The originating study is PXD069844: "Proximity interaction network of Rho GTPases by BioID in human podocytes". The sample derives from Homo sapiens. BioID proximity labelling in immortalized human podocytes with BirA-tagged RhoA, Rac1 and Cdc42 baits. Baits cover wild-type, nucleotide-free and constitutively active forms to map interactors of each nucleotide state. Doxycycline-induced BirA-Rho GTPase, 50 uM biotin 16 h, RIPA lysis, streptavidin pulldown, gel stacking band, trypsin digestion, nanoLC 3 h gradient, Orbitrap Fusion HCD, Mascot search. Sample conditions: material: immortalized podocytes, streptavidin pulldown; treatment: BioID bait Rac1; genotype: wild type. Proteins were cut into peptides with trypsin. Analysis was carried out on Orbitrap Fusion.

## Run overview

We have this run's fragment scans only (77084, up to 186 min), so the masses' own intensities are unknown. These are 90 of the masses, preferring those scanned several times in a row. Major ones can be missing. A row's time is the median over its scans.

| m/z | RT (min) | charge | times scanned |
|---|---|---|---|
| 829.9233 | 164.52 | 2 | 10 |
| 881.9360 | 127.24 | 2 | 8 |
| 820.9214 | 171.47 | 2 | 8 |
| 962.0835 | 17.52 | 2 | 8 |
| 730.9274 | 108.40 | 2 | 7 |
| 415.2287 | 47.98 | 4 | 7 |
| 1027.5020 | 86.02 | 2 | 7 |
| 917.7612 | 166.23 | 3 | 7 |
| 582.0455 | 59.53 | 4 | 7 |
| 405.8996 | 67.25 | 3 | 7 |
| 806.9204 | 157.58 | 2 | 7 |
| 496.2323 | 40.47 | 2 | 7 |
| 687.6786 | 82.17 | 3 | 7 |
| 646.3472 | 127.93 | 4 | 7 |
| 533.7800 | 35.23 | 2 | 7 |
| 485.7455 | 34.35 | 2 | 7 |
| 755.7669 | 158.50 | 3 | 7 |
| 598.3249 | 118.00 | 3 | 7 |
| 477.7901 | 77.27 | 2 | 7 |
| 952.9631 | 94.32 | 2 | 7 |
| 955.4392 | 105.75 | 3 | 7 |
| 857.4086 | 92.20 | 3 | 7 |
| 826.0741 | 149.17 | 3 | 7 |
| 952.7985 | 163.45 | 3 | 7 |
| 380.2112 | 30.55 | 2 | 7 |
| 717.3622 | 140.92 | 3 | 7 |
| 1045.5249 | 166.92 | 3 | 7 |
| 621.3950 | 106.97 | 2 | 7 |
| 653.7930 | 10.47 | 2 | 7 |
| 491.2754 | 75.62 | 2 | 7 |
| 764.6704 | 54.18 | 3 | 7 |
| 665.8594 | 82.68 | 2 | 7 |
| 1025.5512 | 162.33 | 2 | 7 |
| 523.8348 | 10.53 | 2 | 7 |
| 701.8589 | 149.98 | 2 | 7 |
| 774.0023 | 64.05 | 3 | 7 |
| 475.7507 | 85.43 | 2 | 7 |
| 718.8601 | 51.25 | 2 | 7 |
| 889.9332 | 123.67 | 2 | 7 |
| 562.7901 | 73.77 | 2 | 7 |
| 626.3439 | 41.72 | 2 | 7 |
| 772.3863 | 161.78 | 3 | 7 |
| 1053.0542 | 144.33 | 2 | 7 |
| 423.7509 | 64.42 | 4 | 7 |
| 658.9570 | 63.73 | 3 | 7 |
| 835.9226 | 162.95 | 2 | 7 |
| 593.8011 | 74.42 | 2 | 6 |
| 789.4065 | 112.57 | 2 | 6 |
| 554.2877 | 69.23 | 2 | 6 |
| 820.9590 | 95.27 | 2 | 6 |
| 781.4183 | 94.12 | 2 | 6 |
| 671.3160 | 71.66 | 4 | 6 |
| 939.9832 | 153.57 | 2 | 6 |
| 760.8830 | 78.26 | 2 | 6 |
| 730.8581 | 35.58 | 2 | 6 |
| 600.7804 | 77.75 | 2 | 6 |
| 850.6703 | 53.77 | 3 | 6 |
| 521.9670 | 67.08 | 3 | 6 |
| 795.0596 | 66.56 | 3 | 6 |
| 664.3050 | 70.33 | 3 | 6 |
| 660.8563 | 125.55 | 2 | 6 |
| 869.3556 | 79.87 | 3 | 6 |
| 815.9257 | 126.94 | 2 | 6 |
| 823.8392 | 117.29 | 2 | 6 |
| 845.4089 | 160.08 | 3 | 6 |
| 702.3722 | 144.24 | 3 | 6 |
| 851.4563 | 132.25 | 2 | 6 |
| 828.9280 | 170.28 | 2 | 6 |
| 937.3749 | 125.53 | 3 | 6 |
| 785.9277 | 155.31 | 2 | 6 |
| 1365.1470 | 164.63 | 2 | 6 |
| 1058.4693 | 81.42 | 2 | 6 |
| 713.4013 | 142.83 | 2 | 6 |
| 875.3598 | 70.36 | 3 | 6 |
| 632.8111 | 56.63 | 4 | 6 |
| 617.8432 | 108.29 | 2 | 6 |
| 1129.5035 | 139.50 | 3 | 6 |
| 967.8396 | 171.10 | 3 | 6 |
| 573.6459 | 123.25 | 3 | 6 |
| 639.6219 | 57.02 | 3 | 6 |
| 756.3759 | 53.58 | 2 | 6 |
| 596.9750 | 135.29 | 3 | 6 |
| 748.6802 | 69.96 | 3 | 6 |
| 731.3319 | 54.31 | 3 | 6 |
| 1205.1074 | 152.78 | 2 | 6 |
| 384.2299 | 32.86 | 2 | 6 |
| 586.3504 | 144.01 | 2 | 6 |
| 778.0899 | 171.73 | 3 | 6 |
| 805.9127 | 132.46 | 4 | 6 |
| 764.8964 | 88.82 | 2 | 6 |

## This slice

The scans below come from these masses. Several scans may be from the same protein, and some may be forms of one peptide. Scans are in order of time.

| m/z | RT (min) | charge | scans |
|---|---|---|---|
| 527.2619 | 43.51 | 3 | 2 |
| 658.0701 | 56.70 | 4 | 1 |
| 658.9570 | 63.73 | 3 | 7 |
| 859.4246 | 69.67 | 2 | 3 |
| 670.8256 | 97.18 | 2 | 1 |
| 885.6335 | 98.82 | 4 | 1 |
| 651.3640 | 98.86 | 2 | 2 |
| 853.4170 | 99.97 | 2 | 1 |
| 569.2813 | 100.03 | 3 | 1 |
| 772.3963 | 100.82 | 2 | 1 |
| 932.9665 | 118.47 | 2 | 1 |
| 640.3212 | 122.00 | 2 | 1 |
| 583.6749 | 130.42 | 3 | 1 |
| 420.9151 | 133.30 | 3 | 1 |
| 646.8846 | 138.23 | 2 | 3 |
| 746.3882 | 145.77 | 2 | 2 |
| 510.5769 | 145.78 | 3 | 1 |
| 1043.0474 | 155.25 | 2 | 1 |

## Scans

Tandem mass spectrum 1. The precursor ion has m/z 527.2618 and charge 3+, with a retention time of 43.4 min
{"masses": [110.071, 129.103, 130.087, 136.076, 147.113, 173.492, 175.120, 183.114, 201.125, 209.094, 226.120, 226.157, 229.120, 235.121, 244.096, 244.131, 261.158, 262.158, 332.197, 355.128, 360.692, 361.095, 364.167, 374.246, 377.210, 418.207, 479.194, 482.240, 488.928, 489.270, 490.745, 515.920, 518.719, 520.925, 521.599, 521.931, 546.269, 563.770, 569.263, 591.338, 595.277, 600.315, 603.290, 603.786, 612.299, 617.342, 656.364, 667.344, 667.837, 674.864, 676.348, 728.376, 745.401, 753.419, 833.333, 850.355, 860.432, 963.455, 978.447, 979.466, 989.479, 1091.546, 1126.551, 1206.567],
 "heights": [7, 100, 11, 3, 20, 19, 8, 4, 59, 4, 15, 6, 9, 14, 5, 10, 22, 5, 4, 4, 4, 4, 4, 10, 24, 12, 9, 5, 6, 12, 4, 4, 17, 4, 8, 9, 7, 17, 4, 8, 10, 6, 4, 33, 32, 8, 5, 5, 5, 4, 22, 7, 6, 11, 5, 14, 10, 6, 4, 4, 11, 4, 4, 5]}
Interpreted peaks:
- y1, 147.113
- y2, 261.158
- y3, 374.246
- y4, 489.270
- y5, 617.342
- y6, 745.401
- y7, 860.432
- y8, 989.479
- y9(2+), 563.770
- y10(2+), 612.299
- y11(2+), 676.348
- y12(3+), 488.928
- b2, 229.120
- b5, 591.338
- b6(2+), 360.692
- b7(2+), 418.207
- b8, 963.455
- b8(2+), 482.240
- b9, 1091.546
- b9(2+), 546.269
- b10, 1206.567
- b10(2+), 603.786
- y1-H2O, 129.103
- y1-NH3, 130.087
- y2-NH3, 244.131
- y5-NH3, 600.315
- y6-NH3, 728.376
- y10-H2O(2+), 603.290
- y11-H2O(2+), 667.344
- y11-NH3(2+), 667.837
- b10-NH3(2+), 595.277
- a2, 201.125
- parent-NH3(3+), 521.599
- internal PHE, 364.167
- internal PHED, 479.194
- imm(H), 110.071
- parent-NH3(3+) isotope, 521.931
What it could be: {"DLKPHEDQQDINK": "very high"}

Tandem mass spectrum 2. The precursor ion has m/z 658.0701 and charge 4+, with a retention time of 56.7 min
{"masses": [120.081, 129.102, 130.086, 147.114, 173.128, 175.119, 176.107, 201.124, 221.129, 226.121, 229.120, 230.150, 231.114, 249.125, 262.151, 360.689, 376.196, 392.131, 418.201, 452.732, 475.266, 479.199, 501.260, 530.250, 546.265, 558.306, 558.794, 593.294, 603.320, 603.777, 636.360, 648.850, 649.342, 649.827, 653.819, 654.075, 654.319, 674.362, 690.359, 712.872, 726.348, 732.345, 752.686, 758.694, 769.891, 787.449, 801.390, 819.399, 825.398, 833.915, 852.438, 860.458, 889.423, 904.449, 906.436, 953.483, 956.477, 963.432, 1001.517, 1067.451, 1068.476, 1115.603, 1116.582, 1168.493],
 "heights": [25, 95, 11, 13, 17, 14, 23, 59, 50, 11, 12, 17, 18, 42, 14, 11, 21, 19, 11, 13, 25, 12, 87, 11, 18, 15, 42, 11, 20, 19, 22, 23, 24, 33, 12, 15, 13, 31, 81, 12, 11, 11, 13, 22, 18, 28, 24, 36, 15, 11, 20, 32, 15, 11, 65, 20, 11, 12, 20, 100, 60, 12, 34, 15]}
Against scan 1, the neutral mass is about 1049.49 Da heavier. Shared peaks include that scan's b2, b6(2+), b7(2+), b9(2+), b10(2+) and y1.
Interpreted peaks:
- y1, 147.114
- y6, 636.360
- y8, 852.438
- y9, 953.483
- y14(2+), 769.891
- y15(2+), 833.915
- b2, 229.120
- b6(2+), 360.689
- b7(2+), 418.201
- b9(2+), 546.265
- b10(2+), 603.777
- b15(2+), 889.423
- b15(3+), 593.294
- y1-H2O, 129.102
- y1-NH3, 130.086
- y15-NH3(2+), 825.398
- a2, 201.124
- parent-NH3(4+), 653.819
- parent-NH3(4+) isotope, 654.075
What it could be: {"DLKPHEDQQDINKDTSESTTTVK": "high"}

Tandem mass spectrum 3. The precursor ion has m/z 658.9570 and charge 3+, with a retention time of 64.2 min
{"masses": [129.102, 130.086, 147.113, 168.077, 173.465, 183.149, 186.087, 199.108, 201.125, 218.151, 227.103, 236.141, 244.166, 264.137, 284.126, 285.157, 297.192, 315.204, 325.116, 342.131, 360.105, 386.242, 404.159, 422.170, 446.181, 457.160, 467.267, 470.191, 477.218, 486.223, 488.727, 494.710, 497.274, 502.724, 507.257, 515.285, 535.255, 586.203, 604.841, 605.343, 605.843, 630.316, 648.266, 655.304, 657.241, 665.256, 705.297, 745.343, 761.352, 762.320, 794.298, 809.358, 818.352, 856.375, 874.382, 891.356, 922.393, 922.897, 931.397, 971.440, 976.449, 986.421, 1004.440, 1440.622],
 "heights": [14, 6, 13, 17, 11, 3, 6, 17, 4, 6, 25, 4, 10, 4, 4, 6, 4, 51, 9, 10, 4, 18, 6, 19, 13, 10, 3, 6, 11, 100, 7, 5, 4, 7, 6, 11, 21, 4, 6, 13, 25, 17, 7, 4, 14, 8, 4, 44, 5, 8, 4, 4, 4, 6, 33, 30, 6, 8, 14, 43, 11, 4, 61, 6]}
Interpreted peaks: nothing assigned
What it could be: none found

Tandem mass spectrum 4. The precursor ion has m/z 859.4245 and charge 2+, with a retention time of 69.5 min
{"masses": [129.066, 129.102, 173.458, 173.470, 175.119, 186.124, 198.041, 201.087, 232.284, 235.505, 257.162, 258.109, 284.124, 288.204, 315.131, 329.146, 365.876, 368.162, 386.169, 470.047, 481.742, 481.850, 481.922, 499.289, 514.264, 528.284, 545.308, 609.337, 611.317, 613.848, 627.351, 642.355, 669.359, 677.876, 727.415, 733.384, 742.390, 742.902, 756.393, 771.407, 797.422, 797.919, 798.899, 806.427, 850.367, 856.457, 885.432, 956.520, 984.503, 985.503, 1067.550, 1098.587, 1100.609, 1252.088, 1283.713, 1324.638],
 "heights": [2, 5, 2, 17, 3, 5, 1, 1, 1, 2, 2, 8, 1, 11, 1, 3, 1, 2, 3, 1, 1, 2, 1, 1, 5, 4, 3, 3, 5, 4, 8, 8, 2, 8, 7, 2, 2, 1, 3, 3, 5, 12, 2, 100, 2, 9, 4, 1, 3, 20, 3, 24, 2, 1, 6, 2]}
Interpreted peaks: nothing assigned
What it could be: unassigned

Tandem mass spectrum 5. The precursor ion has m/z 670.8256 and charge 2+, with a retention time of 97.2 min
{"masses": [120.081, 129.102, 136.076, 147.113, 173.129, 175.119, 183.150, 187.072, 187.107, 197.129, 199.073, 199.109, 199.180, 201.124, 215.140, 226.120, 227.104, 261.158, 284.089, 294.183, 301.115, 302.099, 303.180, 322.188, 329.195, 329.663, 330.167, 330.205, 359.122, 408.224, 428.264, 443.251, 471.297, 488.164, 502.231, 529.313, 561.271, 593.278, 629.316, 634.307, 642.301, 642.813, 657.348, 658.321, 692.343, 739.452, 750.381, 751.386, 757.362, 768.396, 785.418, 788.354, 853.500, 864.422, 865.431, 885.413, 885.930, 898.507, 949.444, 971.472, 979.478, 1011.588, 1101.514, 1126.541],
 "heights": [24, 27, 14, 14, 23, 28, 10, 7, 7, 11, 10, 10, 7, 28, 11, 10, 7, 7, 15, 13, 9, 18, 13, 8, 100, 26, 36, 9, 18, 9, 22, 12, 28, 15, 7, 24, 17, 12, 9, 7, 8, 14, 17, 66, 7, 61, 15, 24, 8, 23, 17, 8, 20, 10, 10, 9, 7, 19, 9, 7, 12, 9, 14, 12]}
Interpreted peaks:
- y1, 175.119
- y3, 329.195
- y4, 428.264
- y5, 529.313
- y7, 739.452
- y8, 853.500
- b3, 302.099
- b4, 359.122
- b5, 488.164
- b3-H2O, 284.089
- internal GEN, 301.115
What it could be: {"(fo)-GSEGENPLTVPGR": "high"}

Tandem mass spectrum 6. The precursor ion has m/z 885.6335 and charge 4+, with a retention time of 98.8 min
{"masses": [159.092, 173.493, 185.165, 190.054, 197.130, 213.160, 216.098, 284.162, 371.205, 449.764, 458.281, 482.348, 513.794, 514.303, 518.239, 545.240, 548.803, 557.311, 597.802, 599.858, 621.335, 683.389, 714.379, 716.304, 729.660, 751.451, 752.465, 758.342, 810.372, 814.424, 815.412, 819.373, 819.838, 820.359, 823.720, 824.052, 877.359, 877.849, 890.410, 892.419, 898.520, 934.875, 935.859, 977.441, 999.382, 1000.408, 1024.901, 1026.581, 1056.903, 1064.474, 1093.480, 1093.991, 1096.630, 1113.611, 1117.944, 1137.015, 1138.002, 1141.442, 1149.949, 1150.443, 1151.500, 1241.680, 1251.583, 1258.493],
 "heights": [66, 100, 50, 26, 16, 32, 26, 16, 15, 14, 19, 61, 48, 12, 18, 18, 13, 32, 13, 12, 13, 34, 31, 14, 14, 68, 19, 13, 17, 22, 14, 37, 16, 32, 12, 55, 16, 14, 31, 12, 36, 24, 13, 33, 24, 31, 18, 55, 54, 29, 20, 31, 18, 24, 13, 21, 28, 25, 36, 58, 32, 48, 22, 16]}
Interpreted peaks:
- y3, 371.205
- y4, 518.239
- y7, 819.373
- y8, 890.410
- y9, 977.441
- y10, 1064.474
- y11, 1151.500
- y15(2+), 819.838
- y16(2+), 877.359
- y17(2+), 934.875
- y18(2+), 999.382
- y19(2+), 1056.903
- y20(2+), 1149.949
- b2, 213.160
- b4, 482.348
- b7, 751.451
- b8, 898.520
- b8(2+), 449.764
- b9, 1026.581
- b9(2+), 513.794
- b10, 1113.611
- b10(2+), 557.311
- b11, 1241.680
- b11(2+), 621.335
- b12(2+), 714.379
- y19-CH4SO(2+), 1024.901
- y20-CH4SO(2+), 1117.944
- y20-NH3(2+), 1141.442
- b10-NH3(2+), 548.803
- a2, 185.165
- internal QS, 216.098
- internal PGDFQ, 545.240
- imm(W), 159.092
- y20(2+) isotope, 1150.443
What it could be: {"VLLRPGDFQSQWDEDDNEDESSSASDVM(ox)SHK": "very high"}

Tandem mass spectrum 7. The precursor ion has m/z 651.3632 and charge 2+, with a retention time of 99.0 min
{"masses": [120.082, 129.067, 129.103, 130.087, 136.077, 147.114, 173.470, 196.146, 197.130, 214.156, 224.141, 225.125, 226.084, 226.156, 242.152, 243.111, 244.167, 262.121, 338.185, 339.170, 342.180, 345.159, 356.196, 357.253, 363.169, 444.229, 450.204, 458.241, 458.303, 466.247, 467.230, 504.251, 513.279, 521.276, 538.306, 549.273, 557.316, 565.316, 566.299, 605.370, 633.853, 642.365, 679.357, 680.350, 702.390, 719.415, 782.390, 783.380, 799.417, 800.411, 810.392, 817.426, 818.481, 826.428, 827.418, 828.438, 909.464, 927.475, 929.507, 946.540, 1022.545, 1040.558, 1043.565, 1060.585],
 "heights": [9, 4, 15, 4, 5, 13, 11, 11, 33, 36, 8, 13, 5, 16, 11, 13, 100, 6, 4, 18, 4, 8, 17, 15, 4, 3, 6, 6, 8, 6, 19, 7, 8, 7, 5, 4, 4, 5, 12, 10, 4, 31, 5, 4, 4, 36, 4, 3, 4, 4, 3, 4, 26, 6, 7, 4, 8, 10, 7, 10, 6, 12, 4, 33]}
Interpreted peaks:
- y1, 147.114
- y2, 244.167
- y3, 357.253
- y4, 458.303
- y5, 605.370
- y6, 719.415
- y7, 818.481
- y8, 946.540
- y9, 1060.585
- b2, 242.152
- b3, 356.196
- y1-H2O, 129.103
- y1-NH3, 130.087
- y2-H2O, 226.156
- y6-NH3, 702.390
- y9-NH3, 1043.565
- b2-H2O, 224.141
- b2-NH3, 225.125
- b3-H2O, 338.185
- b3-NH3, 339.170
- b4-H2O, 466.247
- b4-NH3, 467.230
- b5-H2O, 565.316
- b5-NH3, 566.299
- b6-H2O, 679.357
- b7-H2O, 826.428
- b7-NH3, 827.418
- b8-H2O, 927.475
- b9-H2O, 1040.558
- a2, 214.156
- parent-H2O(2+), 642.365
- internal NQ, 243.111
- internal NF, 262.121
- internal NQV, 342.180
- internal NFT-H2O, 345.159
- internal NFT, 363.169
- imm(F), 120.082
What it could be: {"QLNQVNFTLPK": "very high"}

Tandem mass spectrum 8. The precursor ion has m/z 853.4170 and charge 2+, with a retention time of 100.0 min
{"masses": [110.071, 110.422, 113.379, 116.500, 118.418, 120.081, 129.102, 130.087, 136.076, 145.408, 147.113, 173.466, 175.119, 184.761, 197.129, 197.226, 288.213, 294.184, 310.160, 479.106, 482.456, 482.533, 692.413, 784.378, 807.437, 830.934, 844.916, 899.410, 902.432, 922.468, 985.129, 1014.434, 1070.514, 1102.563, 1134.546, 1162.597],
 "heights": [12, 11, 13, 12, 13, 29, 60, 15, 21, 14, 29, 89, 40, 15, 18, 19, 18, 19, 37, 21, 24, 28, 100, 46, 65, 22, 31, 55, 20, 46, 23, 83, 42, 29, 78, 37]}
Interpreted peaks:
- y1, 175.119
- y6, 692.413
- y7, 807.437
- y8, 922.468
- y10, 1134.546
- b7, 784.378
- b8, 899.410
- b9, 1014.434
- parent-NH3(2+), 844.916
- imm(F), 120.081
What it could be: {"GNPFRPDDDGIFVTR": "high"}

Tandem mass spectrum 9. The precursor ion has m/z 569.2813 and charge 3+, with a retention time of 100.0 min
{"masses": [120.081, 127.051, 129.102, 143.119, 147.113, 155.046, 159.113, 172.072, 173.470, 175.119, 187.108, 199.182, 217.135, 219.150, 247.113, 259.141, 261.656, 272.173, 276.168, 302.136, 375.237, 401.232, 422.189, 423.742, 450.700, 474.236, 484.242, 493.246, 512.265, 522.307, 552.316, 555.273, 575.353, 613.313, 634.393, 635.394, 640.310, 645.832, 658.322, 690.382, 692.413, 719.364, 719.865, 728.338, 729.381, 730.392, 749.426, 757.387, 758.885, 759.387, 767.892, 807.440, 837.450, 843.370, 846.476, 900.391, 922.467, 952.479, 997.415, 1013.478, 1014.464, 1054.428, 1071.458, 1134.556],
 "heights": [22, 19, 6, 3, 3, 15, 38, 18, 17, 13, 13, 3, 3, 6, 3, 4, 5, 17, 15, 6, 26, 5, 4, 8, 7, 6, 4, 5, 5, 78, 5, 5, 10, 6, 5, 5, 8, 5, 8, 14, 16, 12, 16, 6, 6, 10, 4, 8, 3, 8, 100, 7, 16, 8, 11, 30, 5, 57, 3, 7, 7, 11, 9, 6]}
The same neutral mass as scan 8, at another charge and at about the same time. Shared peaks include scan 8's y1, y6, y7, y8 and y10.
Interpreted peaks:
- y1, 175.119
- y2, 276.168
- y3, 375.237
- y4, 522.307
- y4(2+), 261.656
- y5, 635.394
- y6, 692.413
- y7, 807.440
- y8, 922.467
- y10, 1134.556
- y11(2+), 645.832
- y12(2+), 719.364
- y13(2+), 767.892
- y13(3+), 512.265
- b2, 172.072
- b10, 1071.458
- y2-NH3, 259.141
- y13-H2O(2+), 758.885
- b2-NH3, 155.046
- b5-NH3, 555.273
- b9-NH3, 997.415
- b10-NH3, 1054.428
- internal PFR, 401.232
- internal PFRPD, 613.313
- internal PFRPDD, 728.338
- imm(F), 120.081
- y12(2+) isotope, 719.865
What it could be: {"GNPFRPDDDGIFVTR": "very high"}
Probable second peptide in the scan: SVDFDSLTVR, 2+, precursor 569.79. Ions: b2 187.108, b3 302.136, y5 575.353, y6 690.382, y7 837.450, y8 952.479

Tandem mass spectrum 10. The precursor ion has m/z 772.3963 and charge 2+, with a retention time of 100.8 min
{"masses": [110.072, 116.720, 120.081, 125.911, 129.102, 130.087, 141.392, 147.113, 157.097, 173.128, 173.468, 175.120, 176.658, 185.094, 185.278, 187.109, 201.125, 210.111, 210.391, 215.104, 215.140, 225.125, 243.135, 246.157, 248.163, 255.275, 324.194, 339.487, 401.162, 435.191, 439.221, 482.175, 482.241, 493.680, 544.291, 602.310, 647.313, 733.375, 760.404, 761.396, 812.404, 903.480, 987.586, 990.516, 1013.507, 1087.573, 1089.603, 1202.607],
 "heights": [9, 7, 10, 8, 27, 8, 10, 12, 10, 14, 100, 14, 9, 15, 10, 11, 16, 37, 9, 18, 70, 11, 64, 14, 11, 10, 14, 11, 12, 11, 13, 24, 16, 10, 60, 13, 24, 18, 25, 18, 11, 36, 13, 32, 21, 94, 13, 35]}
Interpreted peaks:
- y1, 147.113
- y6, 733.375
- y8, 903.480
- y9, 990.516
- y10, 1087.573
- y10(2+), 544.291
- y11, 1202.607
- b2, 243.135
- y1-H2O, 129.102
- y1-NH3, 130.087
- b2-H2O, 225.125
- b3-H2O, 324.194
- b4-H2O, 439.221
- a2, 215.140
- internal PS-CO, 157.097
- internal LS-CO, 173.128
- internal PS, 185.094
- internal VD-CO, 187.109
- internal LS, 201.125
- internal VD, 215.104
What it could be: {"ELVDPSGLSEEQLK": "very high"}

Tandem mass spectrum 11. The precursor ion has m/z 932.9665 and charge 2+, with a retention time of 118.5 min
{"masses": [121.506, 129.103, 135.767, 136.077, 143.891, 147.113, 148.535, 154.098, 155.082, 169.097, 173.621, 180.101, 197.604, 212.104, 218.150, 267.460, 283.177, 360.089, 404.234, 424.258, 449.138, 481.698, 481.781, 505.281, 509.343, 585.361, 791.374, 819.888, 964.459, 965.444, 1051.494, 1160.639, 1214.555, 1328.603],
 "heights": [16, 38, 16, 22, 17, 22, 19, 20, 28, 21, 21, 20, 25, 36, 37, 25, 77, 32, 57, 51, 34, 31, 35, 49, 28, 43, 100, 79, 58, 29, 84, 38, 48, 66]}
Interpreted peaks:
- y1, 147.113
- y2, 218.150
- y3, 404.234
- y4, 505.281
- y8, 964.459
- y9, 1051.494
- y10, 1214.555
- y11, 1328.603
- y14(2+), 791.374
- y15(2+), 819.888
- y1-H2O, 129.103
- internal GP, 155.082
- internal GPG, 212.104
- imm(Y), 136.077
What it could be: {"LLGPGVNYSGC(cm)QITWAK": "very high"}

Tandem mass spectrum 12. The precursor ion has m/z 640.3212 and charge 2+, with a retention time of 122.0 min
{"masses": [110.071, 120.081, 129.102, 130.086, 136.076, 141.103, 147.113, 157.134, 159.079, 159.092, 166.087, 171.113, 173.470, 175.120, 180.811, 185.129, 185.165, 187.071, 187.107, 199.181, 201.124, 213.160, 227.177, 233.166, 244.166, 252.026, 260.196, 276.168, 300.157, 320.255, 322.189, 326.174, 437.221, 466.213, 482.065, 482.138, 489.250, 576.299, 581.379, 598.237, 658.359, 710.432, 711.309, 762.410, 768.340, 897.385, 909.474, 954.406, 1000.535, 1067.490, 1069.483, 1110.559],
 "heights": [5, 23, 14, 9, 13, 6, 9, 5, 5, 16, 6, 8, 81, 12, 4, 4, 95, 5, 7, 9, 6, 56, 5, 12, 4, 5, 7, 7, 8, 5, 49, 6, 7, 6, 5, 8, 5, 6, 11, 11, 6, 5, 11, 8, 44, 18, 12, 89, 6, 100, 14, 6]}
Interpreted peaks:
- y1, 175.120
- y2, 322.189
- y3, 437.221
- y4, 598.237
- y5, 711.309
- y6, 768.340
- y7, 897.385
- y8, 954.406
- y9, 1067.490
- b2, 213.160
- a2, 185.165
- internal GE-CO, 159.079
- internal LG, 171.113
- internal GE, 187.071
- internal LGE, 300.157
- imm(F), 120.081
What it could be: {"LVLGEGLC(cm)DFR": "very high"}

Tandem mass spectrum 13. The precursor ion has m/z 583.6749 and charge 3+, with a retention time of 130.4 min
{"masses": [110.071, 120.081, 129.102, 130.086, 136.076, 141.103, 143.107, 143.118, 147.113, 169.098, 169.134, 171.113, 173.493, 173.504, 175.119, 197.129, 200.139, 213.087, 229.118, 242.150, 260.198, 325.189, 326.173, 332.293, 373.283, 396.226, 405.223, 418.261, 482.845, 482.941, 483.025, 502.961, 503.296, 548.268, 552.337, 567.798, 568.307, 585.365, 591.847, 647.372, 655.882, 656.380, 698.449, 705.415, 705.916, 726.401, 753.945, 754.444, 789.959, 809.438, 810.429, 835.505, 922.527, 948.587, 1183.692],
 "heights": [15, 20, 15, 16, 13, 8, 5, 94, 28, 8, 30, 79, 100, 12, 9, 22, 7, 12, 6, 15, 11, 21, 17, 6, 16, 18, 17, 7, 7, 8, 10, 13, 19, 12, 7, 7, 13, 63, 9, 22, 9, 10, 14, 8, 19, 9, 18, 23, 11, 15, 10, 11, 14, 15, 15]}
Interpreted peaks: nothing assigned
What it could be: no confident match
Seems to contain ions of: GLAPVQAYLHIPDIIK, 3+, precursor 583.34. Ions: y1 147.113, b2 171.113, b3 242.150, y2 260.198, y3 373.283, y5 585.365, y6 698.449, y7 835.505, y8 948.587

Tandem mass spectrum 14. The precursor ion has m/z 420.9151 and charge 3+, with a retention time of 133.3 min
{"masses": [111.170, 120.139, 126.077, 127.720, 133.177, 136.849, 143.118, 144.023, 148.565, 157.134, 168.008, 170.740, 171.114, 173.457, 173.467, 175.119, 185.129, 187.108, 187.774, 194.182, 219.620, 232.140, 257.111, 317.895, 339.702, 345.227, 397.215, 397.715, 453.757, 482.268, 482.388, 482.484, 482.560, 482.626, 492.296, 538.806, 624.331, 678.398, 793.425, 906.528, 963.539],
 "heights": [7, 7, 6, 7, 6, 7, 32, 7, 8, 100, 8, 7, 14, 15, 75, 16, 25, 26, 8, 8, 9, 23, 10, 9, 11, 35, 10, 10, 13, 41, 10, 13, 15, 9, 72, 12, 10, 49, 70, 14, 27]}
Interpreted peaks:
- y1, 175.119
- y2, 232.140
- y3, 345.227
- y4, 492.296
- y5, 678.398
- y5(2+), 339.702
- y6, 793.425
- y6(2+), 397.215
- y7(2+), 453.757
- y8, 963.539
- y8(2+), 482.268
- y9(2+), 538.806
- b2, 185.129
- a2, 157.134
- internal LG-CO, 143.118
- internal LG, 171.114
What it could be: {"ALLGLDK(cm)FLGR": "moderate"}

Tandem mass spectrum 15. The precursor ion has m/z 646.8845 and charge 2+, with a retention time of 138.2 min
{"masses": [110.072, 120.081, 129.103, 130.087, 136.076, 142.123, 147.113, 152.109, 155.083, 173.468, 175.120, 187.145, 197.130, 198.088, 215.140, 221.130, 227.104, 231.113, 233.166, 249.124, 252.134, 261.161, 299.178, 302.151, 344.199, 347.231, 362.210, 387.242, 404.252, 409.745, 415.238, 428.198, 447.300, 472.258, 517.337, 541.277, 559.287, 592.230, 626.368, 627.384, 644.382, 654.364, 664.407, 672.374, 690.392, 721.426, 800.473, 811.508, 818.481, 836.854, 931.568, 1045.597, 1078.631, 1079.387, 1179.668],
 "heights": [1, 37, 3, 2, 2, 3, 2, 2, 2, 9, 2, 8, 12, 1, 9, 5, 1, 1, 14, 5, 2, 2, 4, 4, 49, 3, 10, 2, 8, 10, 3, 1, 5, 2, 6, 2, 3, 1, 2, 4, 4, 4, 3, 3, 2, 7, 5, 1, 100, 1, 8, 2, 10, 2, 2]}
Interpreted peaks:
- y1, 147.113
- y3, 347.231
- y4, 404.252
- y5, 517.337
- y6, 664.407
- y7, 721.426
- y8, 818.481
- y8(2+), 409.745
- y9, 931.568
- y10, 1078.631
- b2, 215.140
- b3, 362.210
- y1-H2O, 129.103
- y1-NH3, 130.087
- y8-H2O, 800.473
- b2-H2O, 197.130
- b3-H2O, 344.199
- a2, 187.145
- internal PG, 155.083
- internal TF-CO, 221.130
- internal TF-H2O, 231.113
- internal FI-CO, 233.166
- internal TF, 249.124
- internal FI, 261.161
- internal PGF, 302.151
- internal FIPG, 415.238
- internal PGFIG, 472.258
- internal PGFIGS, 559.287
- imm(F), 120.081
What it could be: {"LTFIPGFIGSLK": "very high"}

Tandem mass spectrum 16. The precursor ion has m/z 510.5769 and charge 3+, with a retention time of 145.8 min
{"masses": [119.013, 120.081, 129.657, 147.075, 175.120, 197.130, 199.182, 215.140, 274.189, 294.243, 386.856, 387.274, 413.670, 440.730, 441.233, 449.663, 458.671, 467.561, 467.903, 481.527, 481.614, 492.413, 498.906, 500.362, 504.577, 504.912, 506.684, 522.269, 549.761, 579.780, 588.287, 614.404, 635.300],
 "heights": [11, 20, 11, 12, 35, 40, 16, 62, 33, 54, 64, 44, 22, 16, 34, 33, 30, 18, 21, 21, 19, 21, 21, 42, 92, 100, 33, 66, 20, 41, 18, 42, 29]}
Interpreted peaks:
- y1, 175.120
- y2, 274.189
- y3, 387.274
- y4, 500.362
- y5, 614.404
- y7(2+), 440.730
- y8(2+), 522.269
- y9(2+), 579.780
- y9(3+), 386.856
- y10-H2O(2+), 635.300
- a2, 215.140
- parent-H2O(3+), 504.577
- parent-NH3(3+), 504.912
What it could be: {"ELEDYIDNLLVR and a calcium ion in place of two protons (+37.947 Da), position not fixed by the fragments": "high"}

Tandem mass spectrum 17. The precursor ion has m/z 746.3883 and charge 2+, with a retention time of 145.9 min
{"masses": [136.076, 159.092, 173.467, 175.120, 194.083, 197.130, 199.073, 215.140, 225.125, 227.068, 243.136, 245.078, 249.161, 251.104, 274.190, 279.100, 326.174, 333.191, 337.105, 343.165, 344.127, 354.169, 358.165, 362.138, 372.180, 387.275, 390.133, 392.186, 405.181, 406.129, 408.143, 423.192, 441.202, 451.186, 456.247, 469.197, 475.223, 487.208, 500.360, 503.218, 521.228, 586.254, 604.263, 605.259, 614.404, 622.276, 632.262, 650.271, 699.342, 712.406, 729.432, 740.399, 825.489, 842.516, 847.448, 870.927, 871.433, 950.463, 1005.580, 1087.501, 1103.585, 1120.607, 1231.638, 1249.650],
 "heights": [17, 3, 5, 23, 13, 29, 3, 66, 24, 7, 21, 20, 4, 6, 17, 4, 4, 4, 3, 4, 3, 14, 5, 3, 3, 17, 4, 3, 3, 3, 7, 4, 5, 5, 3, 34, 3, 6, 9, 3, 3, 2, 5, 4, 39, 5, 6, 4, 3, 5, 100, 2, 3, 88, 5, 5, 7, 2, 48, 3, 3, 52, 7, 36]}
Relative to scan 16, the neutral mass is about 37.95 Da lighter. Shared peaks include that scan's y1, y2, y3, y4 and y5.
Interpreted peaks:
- y1, 175.120
- y2, 274.190
- y3, 387.275
- y4, 500.360
- y5, 614.404
- y6, 729.432
- y7, 842.516
- y8, 1005.580
- y9, 1120.607
- y10, 1249.650
- b2, 243.136
- b3, 372.180
- b4, 487.208
- b5, 650.271
- y6-NH3, 712.406
- y7-NH3, 825.489
- y9-NH3, 1103.585
- y10-H2O, 1231.638
- b2-H2O, 225.125
- b3-H2O, 354.169
- b4-H2O, 469.197
- b5-H2O, 632.262
- b9-H2O, 1087.501
- a2, 215.140
- a5, 622.276
- internal ED-H2O, 227.068
- internal ED, 245.078
- internal DY-CO, 251.104
- internal DY, 279.100
- internal IDN, 343.165
- internal LED, 358.165
- internal EDY-H2O, 390.133
- internal DYI, 392.186
- internal EDY, 408.143
- internal IDNL, 456.247
- internal LEDY, 521.228
- imm(Y), 136.076
What it could be: {"ELEDYIDNLLVR": "very high"}

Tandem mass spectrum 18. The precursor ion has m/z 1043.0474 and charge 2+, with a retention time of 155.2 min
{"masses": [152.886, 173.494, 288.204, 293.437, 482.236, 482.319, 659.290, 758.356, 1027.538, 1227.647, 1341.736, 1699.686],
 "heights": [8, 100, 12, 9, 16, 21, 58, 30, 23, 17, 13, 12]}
Interpreted peaks:
- y5, 659.290
- y6, 758.356
- y9, 1027.538
- y11, 1227.647
What it could be: {"SSTLDIGALSLGLVVPC(cm)PER": "low"}

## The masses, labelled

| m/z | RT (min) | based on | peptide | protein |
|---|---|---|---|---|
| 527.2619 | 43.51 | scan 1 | DLKPHEDQQDINK | ERBIN |
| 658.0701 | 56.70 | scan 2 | DLKPHEDQQDINKDTSESTTTVK | a variant or close relative of ERBIN |
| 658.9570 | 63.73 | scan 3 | unknown | - |
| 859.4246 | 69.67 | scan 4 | unknown | - |
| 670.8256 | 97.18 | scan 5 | (fo)-GSEGENPLTVPGR | RAB11FIP1 |
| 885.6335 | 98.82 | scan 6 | VLLRPGDFQSQWDEDDNEDESSSASDVM(ox)SHK | RAB11FIP1 |
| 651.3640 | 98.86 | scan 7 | QLNQVNFTLPK | RAB11FIP1 |
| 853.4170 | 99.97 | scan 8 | GNPFRPDDDGIFVTR | ERBIN |
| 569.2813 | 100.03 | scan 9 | GNPFRPDDDGIFVTR | ERBIN |
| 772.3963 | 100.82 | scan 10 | ELVDPSGLSEEQLK | EPB41L4A |
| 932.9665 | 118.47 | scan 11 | LLGPGVNYSGC(cm)QITWAK | STAT3 |
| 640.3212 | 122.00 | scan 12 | LVLGEGLC(cm)DFR | RAB11FIP1 |
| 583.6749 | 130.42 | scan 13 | unknown | - |
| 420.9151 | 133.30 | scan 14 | ALLGLDK(cm)FLGR (uncertain) | RAB11FIP1, if the peptide is right |
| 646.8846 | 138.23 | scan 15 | LTFIPGFIGSLK | ERBIN |
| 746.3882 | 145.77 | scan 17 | ELEDYIDNLLVR | RAB11FIP1 (or a close relative) |
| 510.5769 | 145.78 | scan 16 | ELEDYIDNLLVR with a calcium ion in place of two protons (+37.947 Da); the site is not settled | RAB11FIP1 (or a close relative) |
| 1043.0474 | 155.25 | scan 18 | SSTLDIGALSLGLVVPC(cm)PER (uncertain) | RAB11FIP1, if the peptide is right |

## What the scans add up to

- Scans 1, 2, 8, 9 and 15: 4 peptides of Erbin (ERBIN, Q96RT1) or of its close relatives.
- Scans 5, 6, 7, 12, 16 and 17: 5 peptides of Rab11 family-interacting protein 1 (RAB11FIP1, Q6WKZ4). These scans cover residues 246-276, 285-295, 449-461, 1021-1031 and 1250-1261 of its 1283 residues. 1 of the peptides could also come from a close relative. Scans 14 and 18 may belong here too.